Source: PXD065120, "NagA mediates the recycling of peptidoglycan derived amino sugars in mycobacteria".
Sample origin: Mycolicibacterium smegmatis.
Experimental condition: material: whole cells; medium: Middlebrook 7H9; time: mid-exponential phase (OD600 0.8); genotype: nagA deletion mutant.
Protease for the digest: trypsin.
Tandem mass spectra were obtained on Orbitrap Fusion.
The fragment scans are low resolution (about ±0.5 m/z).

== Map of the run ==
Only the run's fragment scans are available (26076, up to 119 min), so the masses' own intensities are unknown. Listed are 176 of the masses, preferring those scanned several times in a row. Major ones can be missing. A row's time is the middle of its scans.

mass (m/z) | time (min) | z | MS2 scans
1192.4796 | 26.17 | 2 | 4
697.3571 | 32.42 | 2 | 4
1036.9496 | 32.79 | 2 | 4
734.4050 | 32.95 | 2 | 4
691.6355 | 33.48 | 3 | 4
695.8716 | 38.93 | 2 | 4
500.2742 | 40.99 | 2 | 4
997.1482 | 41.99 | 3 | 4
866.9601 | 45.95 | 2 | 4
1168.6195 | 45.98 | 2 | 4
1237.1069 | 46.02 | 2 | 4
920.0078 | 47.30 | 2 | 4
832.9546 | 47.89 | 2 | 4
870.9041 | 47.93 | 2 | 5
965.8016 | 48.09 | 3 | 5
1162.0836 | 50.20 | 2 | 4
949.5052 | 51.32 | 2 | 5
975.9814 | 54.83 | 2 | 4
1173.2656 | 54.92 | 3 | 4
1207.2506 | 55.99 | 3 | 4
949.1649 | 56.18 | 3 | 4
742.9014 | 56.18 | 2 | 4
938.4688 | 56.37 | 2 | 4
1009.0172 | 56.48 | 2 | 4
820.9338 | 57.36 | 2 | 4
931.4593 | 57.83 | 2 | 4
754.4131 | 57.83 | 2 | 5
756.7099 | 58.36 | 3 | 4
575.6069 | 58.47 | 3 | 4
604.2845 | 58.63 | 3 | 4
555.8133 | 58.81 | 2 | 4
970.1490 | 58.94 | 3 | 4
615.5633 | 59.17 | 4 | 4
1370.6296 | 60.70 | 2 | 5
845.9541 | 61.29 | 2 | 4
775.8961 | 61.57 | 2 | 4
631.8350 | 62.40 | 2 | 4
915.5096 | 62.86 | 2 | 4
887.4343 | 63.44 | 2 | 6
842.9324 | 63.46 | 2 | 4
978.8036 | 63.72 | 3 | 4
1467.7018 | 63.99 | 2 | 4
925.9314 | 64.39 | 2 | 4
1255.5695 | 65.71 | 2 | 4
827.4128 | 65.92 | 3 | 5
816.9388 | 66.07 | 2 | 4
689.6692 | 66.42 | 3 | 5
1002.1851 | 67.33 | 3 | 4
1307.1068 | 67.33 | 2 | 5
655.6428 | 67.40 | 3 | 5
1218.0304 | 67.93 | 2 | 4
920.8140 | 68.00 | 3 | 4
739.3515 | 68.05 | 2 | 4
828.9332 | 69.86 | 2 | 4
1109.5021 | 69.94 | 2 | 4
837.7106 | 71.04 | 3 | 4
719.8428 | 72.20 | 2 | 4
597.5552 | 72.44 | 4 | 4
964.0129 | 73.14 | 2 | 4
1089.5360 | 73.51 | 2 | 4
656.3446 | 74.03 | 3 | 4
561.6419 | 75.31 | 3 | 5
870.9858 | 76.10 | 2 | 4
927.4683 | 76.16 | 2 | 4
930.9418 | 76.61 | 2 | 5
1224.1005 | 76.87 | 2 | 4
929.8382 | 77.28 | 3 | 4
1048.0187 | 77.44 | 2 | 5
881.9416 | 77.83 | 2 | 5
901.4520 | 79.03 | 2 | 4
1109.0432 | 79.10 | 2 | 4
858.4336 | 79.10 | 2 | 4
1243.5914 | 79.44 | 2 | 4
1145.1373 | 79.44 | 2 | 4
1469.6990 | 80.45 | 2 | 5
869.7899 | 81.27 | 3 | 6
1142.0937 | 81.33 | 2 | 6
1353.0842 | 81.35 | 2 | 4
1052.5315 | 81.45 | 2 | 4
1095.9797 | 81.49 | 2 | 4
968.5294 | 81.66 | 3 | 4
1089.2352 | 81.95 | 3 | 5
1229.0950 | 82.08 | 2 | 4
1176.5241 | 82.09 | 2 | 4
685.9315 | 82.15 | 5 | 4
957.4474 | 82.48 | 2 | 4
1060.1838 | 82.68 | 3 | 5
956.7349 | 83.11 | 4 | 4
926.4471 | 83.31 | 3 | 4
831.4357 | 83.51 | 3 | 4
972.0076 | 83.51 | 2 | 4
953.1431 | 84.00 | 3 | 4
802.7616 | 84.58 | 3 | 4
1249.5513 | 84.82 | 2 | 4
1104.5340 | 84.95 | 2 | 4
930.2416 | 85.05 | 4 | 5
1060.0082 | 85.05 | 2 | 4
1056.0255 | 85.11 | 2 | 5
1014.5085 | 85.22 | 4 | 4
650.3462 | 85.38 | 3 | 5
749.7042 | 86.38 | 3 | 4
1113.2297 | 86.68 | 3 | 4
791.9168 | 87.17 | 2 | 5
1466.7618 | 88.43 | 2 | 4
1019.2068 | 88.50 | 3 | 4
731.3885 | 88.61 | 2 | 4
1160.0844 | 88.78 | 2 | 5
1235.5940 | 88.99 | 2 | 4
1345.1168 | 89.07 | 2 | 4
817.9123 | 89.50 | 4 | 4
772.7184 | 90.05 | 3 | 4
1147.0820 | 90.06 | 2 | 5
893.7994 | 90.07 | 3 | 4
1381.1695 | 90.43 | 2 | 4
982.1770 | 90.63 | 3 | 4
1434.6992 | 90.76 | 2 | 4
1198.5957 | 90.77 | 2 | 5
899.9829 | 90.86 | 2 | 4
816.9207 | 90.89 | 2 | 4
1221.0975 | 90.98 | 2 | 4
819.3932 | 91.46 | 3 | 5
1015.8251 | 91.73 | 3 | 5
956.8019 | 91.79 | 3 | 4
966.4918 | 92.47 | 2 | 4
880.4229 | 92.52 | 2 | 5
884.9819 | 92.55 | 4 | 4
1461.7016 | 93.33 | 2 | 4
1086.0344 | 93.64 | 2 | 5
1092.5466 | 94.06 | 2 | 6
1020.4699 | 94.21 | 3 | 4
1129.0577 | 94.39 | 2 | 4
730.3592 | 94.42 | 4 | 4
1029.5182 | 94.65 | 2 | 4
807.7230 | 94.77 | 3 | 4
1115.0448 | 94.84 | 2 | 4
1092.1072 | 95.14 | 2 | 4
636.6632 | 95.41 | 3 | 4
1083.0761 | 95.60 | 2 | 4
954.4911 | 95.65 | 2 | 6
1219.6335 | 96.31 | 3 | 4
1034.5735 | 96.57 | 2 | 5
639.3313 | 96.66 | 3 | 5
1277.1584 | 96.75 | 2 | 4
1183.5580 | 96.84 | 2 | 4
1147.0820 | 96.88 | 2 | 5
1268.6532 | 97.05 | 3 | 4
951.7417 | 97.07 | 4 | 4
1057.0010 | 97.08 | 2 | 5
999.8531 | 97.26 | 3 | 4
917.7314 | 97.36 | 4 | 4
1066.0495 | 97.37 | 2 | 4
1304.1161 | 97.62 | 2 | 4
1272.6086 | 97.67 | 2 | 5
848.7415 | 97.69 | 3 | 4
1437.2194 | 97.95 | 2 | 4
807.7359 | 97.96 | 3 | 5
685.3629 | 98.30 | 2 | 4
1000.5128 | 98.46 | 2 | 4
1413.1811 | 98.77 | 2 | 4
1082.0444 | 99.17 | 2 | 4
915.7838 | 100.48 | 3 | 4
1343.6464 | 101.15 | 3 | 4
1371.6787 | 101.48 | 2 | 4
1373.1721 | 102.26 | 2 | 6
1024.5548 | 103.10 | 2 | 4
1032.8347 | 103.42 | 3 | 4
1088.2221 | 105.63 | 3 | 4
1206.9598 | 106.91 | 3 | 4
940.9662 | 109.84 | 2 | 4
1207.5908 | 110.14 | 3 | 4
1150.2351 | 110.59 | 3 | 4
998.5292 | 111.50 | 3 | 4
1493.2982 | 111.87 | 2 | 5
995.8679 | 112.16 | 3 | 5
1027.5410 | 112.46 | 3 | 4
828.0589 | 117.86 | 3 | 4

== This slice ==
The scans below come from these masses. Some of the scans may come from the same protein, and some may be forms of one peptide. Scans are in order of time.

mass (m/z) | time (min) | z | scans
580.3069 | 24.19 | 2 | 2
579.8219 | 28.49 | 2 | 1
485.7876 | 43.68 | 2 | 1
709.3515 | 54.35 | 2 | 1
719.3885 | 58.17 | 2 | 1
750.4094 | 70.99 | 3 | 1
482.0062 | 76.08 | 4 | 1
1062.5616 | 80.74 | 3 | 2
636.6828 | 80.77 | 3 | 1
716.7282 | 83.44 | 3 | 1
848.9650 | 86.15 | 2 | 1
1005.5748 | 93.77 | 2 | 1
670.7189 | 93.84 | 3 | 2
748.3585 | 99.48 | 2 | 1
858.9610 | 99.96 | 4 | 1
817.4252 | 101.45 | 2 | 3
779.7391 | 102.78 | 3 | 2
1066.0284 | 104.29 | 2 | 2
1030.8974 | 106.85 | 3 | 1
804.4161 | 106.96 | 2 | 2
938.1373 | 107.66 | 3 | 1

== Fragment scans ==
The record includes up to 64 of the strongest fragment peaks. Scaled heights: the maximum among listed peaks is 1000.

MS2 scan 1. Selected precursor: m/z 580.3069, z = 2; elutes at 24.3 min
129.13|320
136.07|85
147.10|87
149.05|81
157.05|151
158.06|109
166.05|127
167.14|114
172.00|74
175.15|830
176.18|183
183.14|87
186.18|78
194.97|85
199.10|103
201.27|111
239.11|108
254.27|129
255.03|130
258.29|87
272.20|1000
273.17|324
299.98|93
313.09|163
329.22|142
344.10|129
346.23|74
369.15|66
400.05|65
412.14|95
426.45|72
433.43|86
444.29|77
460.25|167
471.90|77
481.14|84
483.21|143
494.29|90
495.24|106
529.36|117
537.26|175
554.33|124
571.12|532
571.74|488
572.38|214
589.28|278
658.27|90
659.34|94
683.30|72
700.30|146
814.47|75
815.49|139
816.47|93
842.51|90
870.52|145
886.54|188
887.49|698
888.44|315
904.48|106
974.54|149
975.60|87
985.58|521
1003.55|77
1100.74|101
Rank 1: RVTVDEVADR - 0.99
Protein: Octanoyltransferase (lipB, A0R074)
Marked peaks: 175.15 (y1); 571.12 (prec-H2O++); 985.58 (b9); 129.13 (a1); 589.28 (y5); 886.54 (y8-H2O); 460.25 (y4); 157.05 (y1-H2O); 700.30 (b6); 870.52 (b8); 329.22 (a3); 554.33 (b5-NH3); 239.11 (b2-NH3); 904.48 (y8); 1003.55 (y9); 683.30 (b6-NH3)

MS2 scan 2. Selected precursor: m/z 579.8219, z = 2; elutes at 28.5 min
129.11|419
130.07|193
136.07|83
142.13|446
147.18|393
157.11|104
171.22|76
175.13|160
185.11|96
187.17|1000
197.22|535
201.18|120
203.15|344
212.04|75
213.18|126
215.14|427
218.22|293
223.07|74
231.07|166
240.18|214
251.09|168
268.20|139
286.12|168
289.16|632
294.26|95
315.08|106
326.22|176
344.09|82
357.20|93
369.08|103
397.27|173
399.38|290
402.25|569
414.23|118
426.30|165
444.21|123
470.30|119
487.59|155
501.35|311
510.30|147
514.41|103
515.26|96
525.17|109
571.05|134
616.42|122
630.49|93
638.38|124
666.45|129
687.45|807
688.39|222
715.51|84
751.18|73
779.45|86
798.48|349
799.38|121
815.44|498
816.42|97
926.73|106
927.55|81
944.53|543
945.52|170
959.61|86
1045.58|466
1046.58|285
Rank 1: ITEQGEVIAAK - 0.99
Protein: Phosphoenolpyruvate carboxylase (ppc, A0QWX4)
Marked peaks: 187.17 (a2); 687.45 (y7); 289.16 (y3); 402.25 (y4); 944.53 (y9); 197.22 (b2-H2O); 815.44 (y8); 1045.58 (y10); 215.14 (b2); 129.11 (y1-H2O); 147.18 (y1); 798.48 (y8-NH3); 501.35 (y5); 218.22 (y2); 1046.58 (y10 isotope); 688.39 (y7 isotope); 326.22 (b3-H2O); 945.52 (y9 isotope); 571.05 (prec-H2O++); 444.21 (a4); 799.38 (y8-NH3 isotope); 201.18 (y2-NH3); 816.42 (y8 isotope); 630.49 (y6); 344.09 (b3 or y7++)

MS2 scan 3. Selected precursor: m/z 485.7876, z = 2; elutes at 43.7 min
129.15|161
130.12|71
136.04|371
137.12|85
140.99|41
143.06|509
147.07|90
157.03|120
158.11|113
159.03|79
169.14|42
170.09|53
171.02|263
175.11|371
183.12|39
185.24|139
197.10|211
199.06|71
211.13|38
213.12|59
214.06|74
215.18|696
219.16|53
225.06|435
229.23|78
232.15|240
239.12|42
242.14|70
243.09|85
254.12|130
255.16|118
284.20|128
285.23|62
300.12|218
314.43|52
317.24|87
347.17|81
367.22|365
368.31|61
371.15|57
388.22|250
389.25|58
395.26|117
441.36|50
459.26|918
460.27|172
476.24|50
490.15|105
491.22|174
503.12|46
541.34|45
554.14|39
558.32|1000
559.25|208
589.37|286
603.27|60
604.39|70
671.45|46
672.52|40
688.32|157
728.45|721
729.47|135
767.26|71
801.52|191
Rank 1: ELGIVAAAAR - 0.99
Protein: Phosphoenolpyruvate carboxylase (ppc, A0QWX4)
Marked peaks: 558.32 (y6); 459.26 (y5); 728.45 (y8); 215.18 (a2); 225.06 (b2-H2O); 175.11 (y1); 388.22 (y4); 300.12 (b3); 559.25 (y6 isotope); 460.27 (y5 isotope); 729.47 (y8 isotope); 157.03 (y1-H2O); 395.26 (b4-H2O); 317.24 (y3); 243.09 (b2); 389.25 (y4 isotope); 371.15 (y4-NH3); 671.45 (y7); 541.34 (y6-NH3)

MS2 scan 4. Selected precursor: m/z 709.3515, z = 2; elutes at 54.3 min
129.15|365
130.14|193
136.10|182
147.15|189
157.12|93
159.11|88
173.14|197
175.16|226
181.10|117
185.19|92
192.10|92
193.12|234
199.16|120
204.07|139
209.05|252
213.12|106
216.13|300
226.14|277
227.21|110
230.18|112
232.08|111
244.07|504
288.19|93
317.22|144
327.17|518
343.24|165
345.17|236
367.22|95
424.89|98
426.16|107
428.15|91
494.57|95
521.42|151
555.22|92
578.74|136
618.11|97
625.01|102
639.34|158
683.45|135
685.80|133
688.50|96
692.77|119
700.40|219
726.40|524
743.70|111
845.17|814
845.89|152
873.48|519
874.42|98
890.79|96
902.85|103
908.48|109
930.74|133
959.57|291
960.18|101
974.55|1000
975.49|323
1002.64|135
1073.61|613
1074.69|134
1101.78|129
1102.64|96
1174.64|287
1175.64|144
Rank 1: NETVTFSSTYIR - 0.99
Protein: Riboflavin biosynthesis protein (ribF, I7FJY0)
Marked peaks: 974.55 (y8); 1073.61 (y9); 726.40 (y6); 873.48 (y7); 327.17 (b3-H2O); 244.07 (b2); 975.49 (y8 isotope); 216.13 (a2); 1174.64 (y10); 226.14 (b2-H2O); 345.17 (b3); 175.16 (y1); 700.40 (prec-H2O++); 136.10 (Imm-Y); 639.34 (y5); 1175.64 (y10 isotope); 317.22 (a3); 1074.69 (y9 isotope); 426.16 (b4-H2O); 874.42 (y7 isotope); 157.12 (y1-H2O); 288.19 (y2)

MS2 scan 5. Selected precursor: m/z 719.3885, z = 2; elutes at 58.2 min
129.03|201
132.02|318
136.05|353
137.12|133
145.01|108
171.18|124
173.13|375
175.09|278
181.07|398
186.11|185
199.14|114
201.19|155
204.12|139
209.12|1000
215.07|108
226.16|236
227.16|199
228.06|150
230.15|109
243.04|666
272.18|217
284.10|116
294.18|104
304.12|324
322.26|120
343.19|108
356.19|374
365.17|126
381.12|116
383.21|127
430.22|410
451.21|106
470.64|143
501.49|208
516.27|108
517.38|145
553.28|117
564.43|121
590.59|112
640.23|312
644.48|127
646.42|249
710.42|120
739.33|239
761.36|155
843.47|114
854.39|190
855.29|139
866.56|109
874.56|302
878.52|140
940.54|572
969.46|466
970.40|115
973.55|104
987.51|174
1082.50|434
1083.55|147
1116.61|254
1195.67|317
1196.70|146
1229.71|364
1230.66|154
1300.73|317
Rank 1: HALELIDEIQTR - 0.99
Protein: Peptide chain release factor 3 (prfC, I7F834)
Marked peaks: 209.12 (b2); 181.07 (a2); 1229.71 (y10); 304.12 (b3-H2O); 1300.73 (y11); 874.56 (y7); 175.09 (y1); 1116.61 (y9); 646.42 (y5); 987.51 (y8); 761.36 (y6); 1230.66 (y10 isotope); 517.38 (y4); 564.43 (b5); 710.42 (prec-H2O++); 322.26 (b3); 381.12 (y6++); 451.21 (b4); 294.18 (a3)

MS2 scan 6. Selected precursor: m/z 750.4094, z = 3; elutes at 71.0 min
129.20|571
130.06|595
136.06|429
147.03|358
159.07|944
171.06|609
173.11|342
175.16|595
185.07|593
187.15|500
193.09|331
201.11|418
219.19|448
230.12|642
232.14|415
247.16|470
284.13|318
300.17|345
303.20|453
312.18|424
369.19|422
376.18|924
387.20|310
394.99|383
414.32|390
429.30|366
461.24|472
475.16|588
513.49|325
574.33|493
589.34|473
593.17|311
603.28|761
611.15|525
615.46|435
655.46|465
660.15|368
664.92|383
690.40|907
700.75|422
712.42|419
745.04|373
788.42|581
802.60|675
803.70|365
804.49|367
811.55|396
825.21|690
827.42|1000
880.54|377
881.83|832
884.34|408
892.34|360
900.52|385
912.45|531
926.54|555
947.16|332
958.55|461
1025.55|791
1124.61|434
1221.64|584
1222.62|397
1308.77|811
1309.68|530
Rank 1: VADTLTGALVSPVITAHPTETR - 0.99
Protein: Phosphoenolpyruvate carboxylase (ppc, A0QWX4)
Marked peaks: 1308.77 (y12); 1025.55 (y9); 603.28 (y5); 825.21 (y16++); 171.06 (b2); 175.16 (y1); 1221.64 (y11); 912.45 (y8); 1309.68 (y12 isotope); 1124.61 (y10); 369.19 (b4-H2O); 1222.62 (y11 isotope); 387.20 (b4)

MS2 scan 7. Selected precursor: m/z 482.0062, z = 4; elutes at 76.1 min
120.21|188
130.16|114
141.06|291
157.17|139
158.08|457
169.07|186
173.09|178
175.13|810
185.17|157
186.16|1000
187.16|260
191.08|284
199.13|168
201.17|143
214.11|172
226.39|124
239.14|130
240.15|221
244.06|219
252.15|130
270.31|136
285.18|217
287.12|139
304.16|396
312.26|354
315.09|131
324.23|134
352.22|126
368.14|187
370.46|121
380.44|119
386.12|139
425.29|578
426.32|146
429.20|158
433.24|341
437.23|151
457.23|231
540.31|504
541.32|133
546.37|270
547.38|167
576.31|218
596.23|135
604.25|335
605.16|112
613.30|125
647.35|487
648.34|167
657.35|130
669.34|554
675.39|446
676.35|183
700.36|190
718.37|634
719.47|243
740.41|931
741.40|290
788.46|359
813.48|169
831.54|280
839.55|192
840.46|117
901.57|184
Rank 1: AFTHFALLANVAEDIHR - 0.99
Protein: Phosphoenolpyruvate carboxylase (ppc, A0QWX4)
Marked peaks: 740.41 (y6); 175.13 (y1); 425.29 (y3); 669.34 (y5); 540.31 (y4); 158.08 (y1-NH3); 675.39 (b6); 788.46 (b7); 312.26 (y2); 604.25 (b5); 741.40 (y6 isotope); 191.08 (a2); 457.23 (b4); 576.31 (a5); 839.55 (y7); 120.21 (Imm-F); 901.57 (b8); 676.35 (b6 isotope); 429.20 (a4); 426.32 (y3 isotope); 201.17 (b2-H2O); 157.17 (y1-H2O); 541.32 (y4 isotope); 657.35 (b6-H2O); 840.46 (y7 isotope); 605.16 (b5 isotope)

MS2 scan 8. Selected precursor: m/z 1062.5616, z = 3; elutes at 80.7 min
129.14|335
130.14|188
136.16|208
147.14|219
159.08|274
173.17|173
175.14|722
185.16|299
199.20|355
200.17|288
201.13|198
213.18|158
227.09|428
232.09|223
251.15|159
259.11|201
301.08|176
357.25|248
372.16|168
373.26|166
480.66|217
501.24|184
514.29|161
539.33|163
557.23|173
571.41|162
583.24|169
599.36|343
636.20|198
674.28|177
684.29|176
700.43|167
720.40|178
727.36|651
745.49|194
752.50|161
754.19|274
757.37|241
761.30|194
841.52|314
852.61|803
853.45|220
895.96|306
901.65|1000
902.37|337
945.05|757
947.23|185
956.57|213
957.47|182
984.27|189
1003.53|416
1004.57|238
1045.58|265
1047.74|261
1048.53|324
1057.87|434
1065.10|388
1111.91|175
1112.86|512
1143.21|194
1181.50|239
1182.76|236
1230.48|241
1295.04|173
Rank 1: LLEEPILRPGSWIGGDRDGNPNVTPEVVR - 0.90
Protein: Phosphoenolpyruvate carboxylase (ppc, A0QWX4)
Marked peaks: 175.14 (y1); 227.09 (b2); 199.20 (a2); 599.36 (y5); 841.52 (y16++); 159.08 (Imm-W); 1181.50 (y11); 1111.91 (y21++); 700.43 (y6)

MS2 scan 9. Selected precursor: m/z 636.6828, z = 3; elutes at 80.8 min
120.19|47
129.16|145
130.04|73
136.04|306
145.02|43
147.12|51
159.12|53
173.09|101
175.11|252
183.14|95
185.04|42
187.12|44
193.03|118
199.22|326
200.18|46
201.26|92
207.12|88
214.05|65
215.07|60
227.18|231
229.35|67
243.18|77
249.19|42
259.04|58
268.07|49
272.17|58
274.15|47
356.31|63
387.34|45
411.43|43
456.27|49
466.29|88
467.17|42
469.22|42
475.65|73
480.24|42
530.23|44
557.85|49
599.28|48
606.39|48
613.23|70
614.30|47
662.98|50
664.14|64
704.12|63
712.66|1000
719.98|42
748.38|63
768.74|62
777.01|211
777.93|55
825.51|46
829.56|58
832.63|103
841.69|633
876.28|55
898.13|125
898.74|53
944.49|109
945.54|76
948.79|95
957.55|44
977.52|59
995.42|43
Rank 1: LLEEPILRPGSWIGGDR - 0.99
Protein: Phosphoenolpyruvate carboxylase (ppc, A0QWX4)
Marked peaks: 712.66 (y13++); 841.69 (y15++); 199.22 (a2); 175.11 (y1); 227.18 (b2); 777.01 (y14++); 898.13 (y16++); 944.49 (y9); 832.63 (y15-H2O++); 945.54 (y9 isotope); 356.31 (b3); 272.17 (y2-H2O); 159.12 (Imm-W)

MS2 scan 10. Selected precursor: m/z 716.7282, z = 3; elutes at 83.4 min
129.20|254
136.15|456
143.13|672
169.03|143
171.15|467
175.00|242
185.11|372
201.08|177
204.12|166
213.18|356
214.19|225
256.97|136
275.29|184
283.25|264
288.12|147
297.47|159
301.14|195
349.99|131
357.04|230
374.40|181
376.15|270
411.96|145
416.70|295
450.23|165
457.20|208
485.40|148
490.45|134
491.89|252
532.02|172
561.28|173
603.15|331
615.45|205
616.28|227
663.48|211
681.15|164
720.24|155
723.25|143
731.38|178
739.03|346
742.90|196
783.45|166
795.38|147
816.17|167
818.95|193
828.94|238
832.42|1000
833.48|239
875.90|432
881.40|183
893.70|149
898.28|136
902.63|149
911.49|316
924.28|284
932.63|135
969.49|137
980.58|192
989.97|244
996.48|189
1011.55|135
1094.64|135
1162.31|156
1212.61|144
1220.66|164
Rank 1: VAGGPDTLLLLEHPPVYTAGK - 0.90
Protein: Octanoyltransferase (lipB, A0R074)
Marked peaks: 832.42 (y8); 143.13 (a2); 171.15 (b2); 136.15 (Imm-Y); 416.70 (y8++); 376.15 (y4); 989.97 (y19++); 833.48 (y8 isotope); 275.29 (y3); 204.12 (y2); 485.40 (y9++); 969.49 (y9); 932.63 (y17++)

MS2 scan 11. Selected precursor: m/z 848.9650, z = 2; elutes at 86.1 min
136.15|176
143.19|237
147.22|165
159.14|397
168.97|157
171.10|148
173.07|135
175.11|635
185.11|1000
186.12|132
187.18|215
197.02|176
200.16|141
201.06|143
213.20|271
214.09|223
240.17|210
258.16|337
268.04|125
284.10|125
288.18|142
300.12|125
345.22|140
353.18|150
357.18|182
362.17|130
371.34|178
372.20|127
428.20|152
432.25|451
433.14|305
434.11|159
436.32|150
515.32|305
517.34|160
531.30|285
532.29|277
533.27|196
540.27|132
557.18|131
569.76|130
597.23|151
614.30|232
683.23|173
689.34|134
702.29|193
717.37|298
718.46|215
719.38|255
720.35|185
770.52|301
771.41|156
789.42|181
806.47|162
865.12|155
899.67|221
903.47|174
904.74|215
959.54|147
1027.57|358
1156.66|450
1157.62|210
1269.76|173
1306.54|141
Rank 1: GIEQLEQEGVVQVLR - 0.99
Protein: Peptide chain release factor 3 (prfC, I7F834)
Marked peaks: 175.11 (y1); 1156.66 (y10); 1027.57 (y9); 515.32 (y4); 770.52 (y7); 143.19 (a2); 614.30 (y5); 899.67 (y8); 1157.62 (y10 isotope); 1269.76 (y11); 771.41 (y7 isotope); 428.20 (b4); 171.10 (b2); 288.18 (y2); 300.12 (b3)

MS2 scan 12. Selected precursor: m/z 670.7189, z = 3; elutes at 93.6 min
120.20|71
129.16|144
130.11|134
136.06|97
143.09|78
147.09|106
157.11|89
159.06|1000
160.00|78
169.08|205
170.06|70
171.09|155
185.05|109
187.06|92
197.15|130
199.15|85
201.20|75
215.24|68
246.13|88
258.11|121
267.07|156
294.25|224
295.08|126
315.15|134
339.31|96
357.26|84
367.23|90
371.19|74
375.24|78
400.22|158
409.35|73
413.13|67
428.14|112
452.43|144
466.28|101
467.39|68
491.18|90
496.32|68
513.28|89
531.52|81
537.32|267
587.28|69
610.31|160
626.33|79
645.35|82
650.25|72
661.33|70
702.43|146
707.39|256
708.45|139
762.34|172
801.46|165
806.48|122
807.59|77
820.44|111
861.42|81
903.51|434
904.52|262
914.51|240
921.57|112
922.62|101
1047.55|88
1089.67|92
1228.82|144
Rank 1: IGLKPTPLTWPVGIAGDFK - 0.99
Protein: Peptide chain release factor 3 (prfC, I7F834)
Marked peaks: 159.06 (Imm-W); 903.51 (y9); 537.32 (y5); 904.52 (y9 isotope); 707.39 (y7); 294.25 (y2); 801.46 (b16++); 610.31 (b6); 171.09 (b2); 129.16 (y1-H2O); 452.43 (y9++ or b9-H2O++); 708.45 (y7 isotope); 806.48 (y8); 921.57 (b9); 820.44 (b8); 147.09 (y1); 466.28 (y4); 1089.67 (y10 or b10-H2O); 143.09 (a2); 807.59 (y8 isotope); 409.35 (y3); 650.25 (y6); 120.20 (Imm-F)

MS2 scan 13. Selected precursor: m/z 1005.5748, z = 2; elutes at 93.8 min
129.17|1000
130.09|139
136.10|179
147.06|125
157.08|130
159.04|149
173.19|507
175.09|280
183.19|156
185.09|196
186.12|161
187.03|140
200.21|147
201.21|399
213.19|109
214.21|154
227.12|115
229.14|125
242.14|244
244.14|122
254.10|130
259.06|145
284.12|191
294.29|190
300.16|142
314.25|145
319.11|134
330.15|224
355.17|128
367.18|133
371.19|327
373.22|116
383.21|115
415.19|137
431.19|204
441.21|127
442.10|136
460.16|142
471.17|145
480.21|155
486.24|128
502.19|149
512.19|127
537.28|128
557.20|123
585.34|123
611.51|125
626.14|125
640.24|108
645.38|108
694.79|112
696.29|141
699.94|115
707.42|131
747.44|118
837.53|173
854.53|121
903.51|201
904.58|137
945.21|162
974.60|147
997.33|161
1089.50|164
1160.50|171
The same neutral mass as scan 12, in a different charge state and at about the same time. Shared peaks include scan 12's y1, y2, y5 and y9.
Rank 1: IGLKPTPLTWPVGIAGDFK - 0.90
Protein: Peptide chain release factor 3 (prfC, I7F834)
Marked peaks: 129.17 (y1-H2O); 903.51 (y9); 284.12 (b3); 294.29 (y2); 1089.50 (y10); 159.04 (Imm-W); 707.42 (b7 or y7); 537.28 (y5); 147.06 (y1)

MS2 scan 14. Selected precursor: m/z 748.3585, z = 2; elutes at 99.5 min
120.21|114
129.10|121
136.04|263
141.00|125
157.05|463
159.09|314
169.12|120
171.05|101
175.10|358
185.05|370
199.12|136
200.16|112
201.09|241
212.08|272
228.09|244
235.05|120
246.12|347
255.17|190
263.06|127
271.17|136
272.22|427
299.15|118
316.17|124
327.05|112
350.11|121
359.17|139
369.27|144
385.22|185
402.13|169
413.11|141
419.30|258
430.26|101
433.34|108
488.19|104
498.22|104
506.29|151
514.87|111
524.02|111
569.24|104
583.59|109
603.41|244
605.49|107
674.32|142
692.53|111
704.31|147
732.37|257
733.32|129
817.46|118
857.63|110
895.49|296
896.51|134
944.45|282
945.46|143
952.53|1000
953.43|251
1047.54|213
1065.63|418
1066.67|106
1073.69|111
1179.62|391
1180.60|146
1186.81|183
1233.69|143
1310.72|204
Rank 1: FDSVDDLVVAMER - 0.90
Protein: Riboflavin biosynthesis protein (ribF, I7FJY0)
Marked peaks: 157.05 (y1-H2O); 175.10 (y1); 1047.54 (y9); 506.29 (y4); 704.31 (y6); 1233.69 (y11); 263.06 (b2); 350.11 (b3); 235.05 (a2); 817.46 (y7); 605.49 (y5); 488.19 (y4-H2O)

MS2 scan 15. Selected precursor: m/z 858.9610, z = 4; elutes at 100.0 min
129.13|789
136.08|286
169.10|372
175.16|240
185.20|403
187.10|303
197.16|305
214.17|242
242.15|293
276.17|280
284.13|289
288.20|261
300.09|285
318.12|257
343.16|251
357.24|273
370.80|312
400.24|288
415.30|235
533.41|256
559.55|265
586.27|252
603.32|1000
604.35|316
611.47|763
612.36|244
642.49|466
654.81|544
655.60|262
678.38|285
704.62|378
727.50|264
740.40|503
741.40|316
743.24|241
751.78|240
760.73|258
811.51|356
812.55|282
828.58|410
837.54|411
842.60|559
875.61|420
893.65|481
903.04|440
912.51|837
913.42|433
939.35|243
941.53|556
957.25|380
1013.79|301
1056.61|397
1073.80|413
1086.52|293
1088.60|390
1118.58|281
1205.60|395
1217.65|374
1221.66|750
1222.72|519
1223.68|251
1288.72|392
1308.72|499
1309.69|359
Against scan 6, the neutral mass is about 1183.61 Da heavier. Recurring here: scan 6's y1, y5, y8, y11 and y12.
Rank 1: KLDAADLDVDKVADTLTGALVSPVITAHPTETR - 0.99
Protein: Phosphoenolpyruvate carboxylase (ppc, A0QWX4)
Marked peaks: 603.32 (y5); 912.51 (y8); 611.47 (y11++); 1221.66 (y11); 842.60 (b16++); 941.53 (b9); 1222.72 (y11 isotope); 740.40 (y6); 1308.72 (y12); 642.49 (b12++); 903.04 (y26+++); 913.42 (y8 isotope); 875.61 (y17++); 1056.61 (b10); 957.25 (b19++); 704.62 (y13++); 1309.69 (y12 isotope); 811.51 (y7); 604.35 (y5 isotope); 741.40 (y6 isotope); 370.80 (y6++); 1013.79 (b20++); 242.15 (b2); 400.24 (a4); 276.17 (y2); 357.24 (b3); 727.50 (b7); 586.27 (y5-NH3); 214.17 (a2); 175.16 (y1)

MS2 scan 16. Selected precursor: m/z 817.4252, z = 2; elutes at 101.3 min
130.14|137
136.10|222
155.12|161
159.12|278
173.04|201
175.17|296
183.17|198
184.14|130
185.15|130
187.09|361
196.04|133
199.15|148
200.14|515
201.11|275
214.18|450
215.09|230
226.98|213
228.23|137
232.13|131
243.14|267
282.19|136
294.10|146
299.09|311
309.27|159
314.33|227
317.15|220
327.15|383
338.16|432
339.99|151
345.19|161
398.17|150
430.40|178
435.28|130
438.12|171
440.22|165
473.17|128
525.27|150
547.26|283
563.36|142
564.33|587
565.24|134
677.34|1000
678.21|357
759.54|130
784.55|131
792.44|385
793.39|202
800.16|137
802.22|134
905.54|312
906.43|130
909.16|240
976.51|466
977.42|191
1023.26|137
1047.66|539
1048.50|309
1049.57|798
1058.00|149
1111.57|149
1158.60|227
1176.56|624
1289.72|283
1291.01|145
Rank 1: GSSILEAALDLPEYR - 0.99
Protein: Phosphoenolpyruvate carboxylase (ppc, A0QWX4)
Marked peaks: 677.34 (y5); 1176.56 (y10); 564.33 (y4); 1047.66 (y9); 976.51 (y8); 214.18 (b3-H2O); 338.16 (y2); 792.44 (y6); 327.15 (b4-H2O); 678.21 (y5 isotope); 905.54 (y7); 1048.50 (y9 isotope); 175.17 (y1); 1289.72 (y11); 547.26 (y4-NH3); 1158.60 (y10-H2O); 136.10 (Imm-Y); 317.15 (a4); 793.39 (y6 isotope); 977.42 (y8 isotope); 430.40 (a5); 440.22 (b5-H2O); 345.19 (b4); 565.24 (y4 isotope); 232.13 (b3); 906.43 (y7 isotope)

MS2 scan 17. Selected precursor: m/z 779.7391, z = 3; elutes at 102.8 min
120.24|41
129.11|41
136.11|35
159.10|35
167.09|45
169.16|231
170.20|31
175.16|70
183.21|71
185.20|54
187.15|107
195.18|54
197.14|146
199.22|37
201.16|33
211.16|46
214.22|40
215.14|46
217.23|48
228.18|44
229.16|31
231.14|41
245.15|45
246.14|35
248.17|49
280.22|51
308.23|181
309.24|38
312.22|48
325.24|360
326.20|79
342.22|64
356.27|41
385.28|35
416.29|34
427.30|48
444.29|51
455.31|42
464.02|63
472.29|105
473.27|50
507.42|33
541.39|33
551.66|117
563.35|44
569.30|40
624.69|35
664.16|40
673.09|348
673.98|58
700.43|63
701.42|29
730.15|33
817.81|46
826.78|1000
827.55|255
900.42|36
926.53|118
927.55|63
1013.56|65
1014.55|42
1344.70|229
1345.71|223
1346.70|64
Rank 1: DVPVQFPPIPSFSPEHFAVAR - 0.99
Protein: Peptide chain release factor 3 (prfC, I7F834)
Marked peaks: 826.78 (y15++); 673.09 (y12++); 1344.70 (y12); 1345.71 (y12 isotope); 197.14 (b2-H2O); 926.53 (y8); 551.66 (y15+++); 187.15 (a2); 175.16 (y1); 700.43 (y6); 927.55 (y8 isotope); 312.22 (b3); 215.14 (b2); 228.18 (y2-H2O); 563.35 (y5); 120.24 (Imm-F); 416.29 (y4); 507.42 (y9++); 701.42 (y6 isotope)

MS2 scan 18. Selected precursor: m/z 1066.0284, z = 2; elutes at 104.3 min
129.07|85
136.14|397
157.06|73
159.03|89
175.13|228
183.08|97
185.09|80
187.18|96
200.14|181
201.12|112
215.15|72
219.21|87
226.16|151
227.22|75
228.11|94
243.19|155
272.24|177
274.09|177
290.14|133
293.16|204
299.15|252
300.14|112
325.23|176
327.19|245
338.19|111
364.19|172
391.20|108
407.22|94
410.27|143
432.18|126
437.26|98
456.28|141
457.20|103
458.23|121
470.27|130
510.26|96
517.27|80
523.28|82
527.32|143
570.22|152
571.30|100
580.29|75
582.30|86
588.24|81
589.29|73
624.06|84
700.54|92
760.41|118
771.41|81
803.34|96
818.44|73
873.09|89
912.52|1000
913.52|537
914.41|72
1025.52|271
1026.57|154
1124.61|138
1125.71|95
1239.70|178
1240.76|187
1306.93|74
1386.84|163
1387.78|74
Rank 1: YYEAAFFDVIPQVNAEVR - 0.99
Protein: Phosphoenolpyruvate carboxylase (ppc, A0QWX4)
Marked peaks: 912.52 (y8); 913.52 (y8 isotope); 1025.52 (y9); 299.15 (a2); 327.19 (b2); 175.13 (y1); 1239.70 (y11); 274.09 (y2); 1386.84 (y12); 1026.57 (y9 isotope); 570.22 (a5 or y5-H2O); 527.32 (b4); 456.28 (b3); 1124.61 (y10); 1125.71 (y10 isotope); 588.24 (y5); 580.29 (b5-H2O); 1387.78 (y12 isotope); 157.06 (y1-H2O)

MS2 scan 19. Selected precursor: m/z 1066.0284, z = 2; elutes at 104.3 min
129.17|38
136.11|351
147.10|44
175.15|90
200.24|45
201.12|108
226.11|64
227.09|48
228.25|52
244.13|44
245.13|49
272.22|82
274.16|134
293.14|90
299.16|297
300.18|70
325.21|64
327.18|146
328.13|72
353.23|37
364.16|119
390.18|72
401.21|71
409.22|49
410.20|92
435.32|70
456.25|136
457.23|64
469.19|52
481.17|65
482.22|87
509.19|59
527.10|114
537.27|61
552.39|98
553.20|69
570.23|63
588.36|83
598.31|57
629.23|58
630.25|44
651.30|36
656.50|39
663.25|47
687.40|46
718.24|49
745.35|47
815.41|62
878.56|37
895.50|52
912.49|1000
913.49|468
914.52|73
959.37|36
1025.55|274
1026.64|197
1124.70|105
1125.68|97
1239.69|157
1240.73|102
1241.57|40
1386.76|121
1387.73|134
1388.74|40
The same precursor as scan 18 and at about the same time. Shared peaks include scan 18's y1, y2, y5, y8, y9, y10, y11 and y12.
Rank 1: YYEAAFFDVIPQVNAEVR - 0.99
Protein: Phosphoenolpyruvate carboxylase (ppc, A0QWX4)
Marked peaks: 912.49 (y8); 913.49 (y8 isotope); 299.16 (a2); 1025.55 (y9); 1026.64 (y9 isotope); 1239.69 (y11); 327.18 (b2); 456.25 (b3 or y4-H2O); 274.16 (y2); 1386.76 (y12); 527.10 (b4); 1124.70 (y10); 1240.73 (y11 isotope); 175.15 (y1); 588.36 (y5); 815.41 (y7); 509.19 (b4-H2O); 598.31 (b5); 895.50 (y8-NH3); 745.35 (b6); 687.40 (y6)

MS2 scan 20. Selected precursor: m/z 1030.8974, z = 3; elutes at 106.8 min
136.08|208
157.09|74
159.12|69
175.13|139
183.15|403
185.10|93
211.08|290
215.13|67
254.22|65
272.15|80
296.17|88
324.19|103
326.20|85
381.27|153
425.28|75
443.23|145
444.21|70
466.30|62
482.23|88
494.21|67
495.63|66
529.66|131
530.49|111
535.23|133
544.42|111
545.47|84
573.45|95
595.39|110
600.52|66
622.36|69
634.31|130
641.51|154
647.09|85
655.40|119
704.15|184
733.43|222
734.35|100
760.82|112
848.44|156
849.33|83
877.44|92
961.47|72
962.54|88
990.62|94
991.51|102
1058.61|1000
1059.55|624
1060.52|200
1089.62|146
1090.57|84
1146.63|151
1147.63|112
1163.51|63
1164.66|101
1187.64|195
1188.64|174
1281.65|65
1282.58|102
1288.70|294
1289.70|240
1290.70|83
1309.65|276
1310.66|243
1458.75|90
Rank 1: ITWHGPGQLVGYPIIGLTEPLDVVNFVR - 0.99
Protein: Octanoyltransferase (lipB, A0R074)
Marked peaks: 1058.61 (y9); 1059.55 (y9 isotope); 1288.70 (y11); 211.08 (y3++); 1309.65 (b12); 1310.66 (b12 isotope); 1289.70 (y11 isotope); 733.43 (y6); 136.08 (Imm-Y); 1187.64 (y10); 704.15 (b13++); 1188.64 (y10 isotope); 848.44 (y7); 1146.63 (b11); 1089.62 (b10); 175.13 (y1); 535.23 (y4); 634.31 (y5); 655.40 (b12++); 760.82 (b14++); 1147.63 (b11 isotope); 595.39 (b5); 734.35 (y6 isotope); 990.62 (b9); 877.44 (b8); 1458.75 (y13); 962.54 (a9); 1090.57 (b10 isotope); 849.33 (y7 isotope); 157.09 (y1-H2O); 961.47 (y8); 159.12 (Imm-W); 215.13 (b2); 495.63 (b9++); 1281.65 (a12)

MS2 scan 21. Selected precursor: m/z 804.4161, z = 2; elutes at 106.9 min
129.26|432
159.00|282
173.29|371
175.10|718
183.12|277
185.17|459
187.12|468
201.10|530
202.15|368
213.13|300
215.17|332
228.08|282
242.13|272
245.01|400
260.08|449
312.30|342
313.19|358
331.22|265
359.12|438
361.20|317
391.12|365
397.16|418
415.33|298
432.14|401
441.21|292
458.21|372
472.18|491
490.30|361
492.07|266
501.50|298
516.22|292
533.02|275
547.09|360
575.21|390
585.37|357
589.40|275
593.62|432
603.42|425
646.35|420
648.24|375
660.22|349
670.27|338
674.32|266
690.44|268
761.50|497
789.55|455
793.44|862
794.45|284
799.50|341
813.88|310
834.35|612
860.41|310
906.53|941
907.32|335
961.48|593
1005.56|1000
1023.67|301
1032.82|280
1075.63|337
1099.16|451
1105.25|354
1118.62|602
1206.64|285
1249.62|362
Rank 1: SDGVMLVLFSTPWR - 0.99
Protein: Peptide chain release factor 3 (prfC, I7F834)
Marked peaks: 1005.56 (y8); 906.53 (y7); 793.44 (y6); 175.10 (y1 or a2); 1118.62 (y9); 472.18 (b5-H2O); 260.08 (b3); 359.12 (b4); 603.42 (b6); 646.35 (y5); 458.21 (y3); 1249.62 (y10); 490.30 (b5); 361.20 (y2); 441.21 (y3-NH3); 794.45 (y6 isotope); 159.00 (Imm-W); 242.13 (b3-H2O); 674.32 (a7); 331.22 (a4)

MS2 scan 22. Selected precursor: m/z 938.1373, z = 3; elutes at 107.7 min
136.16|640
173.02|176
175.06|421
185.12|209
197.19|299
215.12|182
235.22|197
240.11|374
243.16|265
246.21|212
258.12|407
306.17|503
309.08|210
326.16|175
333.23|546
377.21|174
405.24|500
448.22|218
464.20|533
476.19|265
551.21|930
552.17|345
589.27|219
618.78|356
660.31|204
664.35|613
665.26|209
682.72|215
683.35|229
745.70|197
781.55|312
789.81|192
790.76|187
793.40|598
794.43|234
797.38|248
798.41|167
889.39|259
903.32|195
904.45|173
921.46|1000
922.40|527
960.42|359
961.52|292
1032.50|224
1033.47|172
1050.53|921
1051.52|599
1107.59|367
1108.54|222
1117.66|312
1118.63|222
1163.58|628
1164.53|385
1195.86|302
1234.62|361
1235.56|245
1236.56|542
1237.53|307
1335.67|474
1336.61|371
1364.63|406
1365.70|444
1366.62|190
Rank 1: AAYVALAHYFEQITALEQELSMSAR - 0.99
Protein: Phosphoenolpyruvate carboxylase (ppc, A0QWX4)
Marked peaks: 921.46 (y8); 551.21 (y5); 1050.53 (y9); 136.16 (Imm-Y); 1163.58 (y10); 664.35 (y6); 1051.52 (y9 isotope); 793.40 (y7); 333.23 (y3); 1236.56 (b11); 464.20 (y4); 922.40 (y8 isotope); 306.17 (b3); 405.24 (b4); 1335.67 (y12 or y23++); 175.06 (y1); 1364.63 (b12); 1164.53 (y10 isotope); 1107.59 (b10); 1234.62 (y11); 960.42 (b9); 618.78 (b11++); 552.17 (y5 isotope); 1237.53 (b11 isotope); 476.19 (b5); 797.38 (b8); 1235.56 (y11 isotope); 794.43 (y7 isotope); 1032.50 (y9-H2O); 1108.54 (b10 isotope); 589.27 (b6); 448.22 (a5); 682.72 (b12++); 246.21 (y2); 665.26 (y6 isotope); 660.31 (b7); 789.81 (b14++); 377.21 (a4)

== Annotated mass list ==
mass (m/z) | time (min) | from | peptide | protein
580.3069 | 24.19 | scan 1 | RVTVDEVADR | lipB
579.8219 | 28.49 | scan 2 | ITEQGEVIAAK | ppc
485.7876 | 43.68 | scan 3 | ELGIVAAAAR | ppc
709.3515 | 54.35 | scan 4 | NETVTFSSTYIR | ribF
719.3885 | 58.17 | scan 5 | HALELIDEIQTR | prfC
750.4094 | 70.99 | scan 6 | VADTLTGALVSPVITAHPTETR | ppc
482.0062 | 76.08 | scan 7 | AFTHFALLANVAEDIHR | ppc
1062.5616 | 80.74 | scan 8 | LLEEPILRPGSWIGGDRDGNPNVTPEVVR | ppc
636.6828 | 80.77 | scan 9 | LLEEPILRPGSWIGGDR | ppc
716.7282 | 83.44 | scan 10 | VAGGPDTLLLLEHPPVYTAGK | lipB
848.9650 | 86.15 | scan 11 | GIEQLEQEGVVQVLR | prfC
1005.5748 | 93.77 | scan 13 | IGLKPTPLTWPVGIAGDFK | prfC
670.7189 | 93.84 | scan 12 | IGLKPTPLTWPVGIAGDFK | prfC
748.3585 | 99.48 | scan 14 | FDSVDDLVVAMER | ribF
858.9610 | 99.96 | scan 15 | KLDAADLDVDKVADTLTGALVSPVITAHPTETR | ppc
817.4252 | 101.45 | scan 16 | GSSILEAALDLPEYR | ppc
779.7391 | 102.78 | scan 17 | DVPVQFPPIPSFSPEHFAVAR | prfC
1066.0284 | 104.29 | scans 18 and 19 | YYEAAFFDVIPQVNAEVR | ppc
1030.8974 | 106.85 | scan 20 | ITWHGPGQLVGYPIIGLTEPLDVVNFVR | lipB
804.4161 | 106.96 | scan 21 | SDGVMLVLFSTPWR | prfC
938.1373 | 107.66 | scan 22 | AAYVALAHYFEQITALEQELSMSAR | ppc

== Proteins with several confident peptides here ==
- Scans 1, 10 and 20: 3 peptides of Octanoyltransferase (lipB, A0R074). These scans cover residues 36-56, 79-106 and 195-204 of its 228 residues.
- Scans 2, 3, 6, 7, 8, 9, 15, 16, 18, 19 and 22: 10 peptides of Phosphoenolpyruvate carboxylase (ppc, A0QWX4). These scans cover residues 93-109, 134-166, 231-248, 260-288, 294-318, 486-495, 558-572 and 657-667 of its 933 residues.
- Scans 4 and 14: 2 peptides of Riboflavin biosynthesis protein (ribF, I7FJY0). These scans cover residues 162-173 and 300-312 of its 325 residues.
- Scans 5, 11, 12, 13, 17 and 21: 5 peptides of Peptide chain release factor 3 (prfC, I7F834). These scans cover residues 174-204, 403-423, 436-450 and 517-530 of its 549 residues.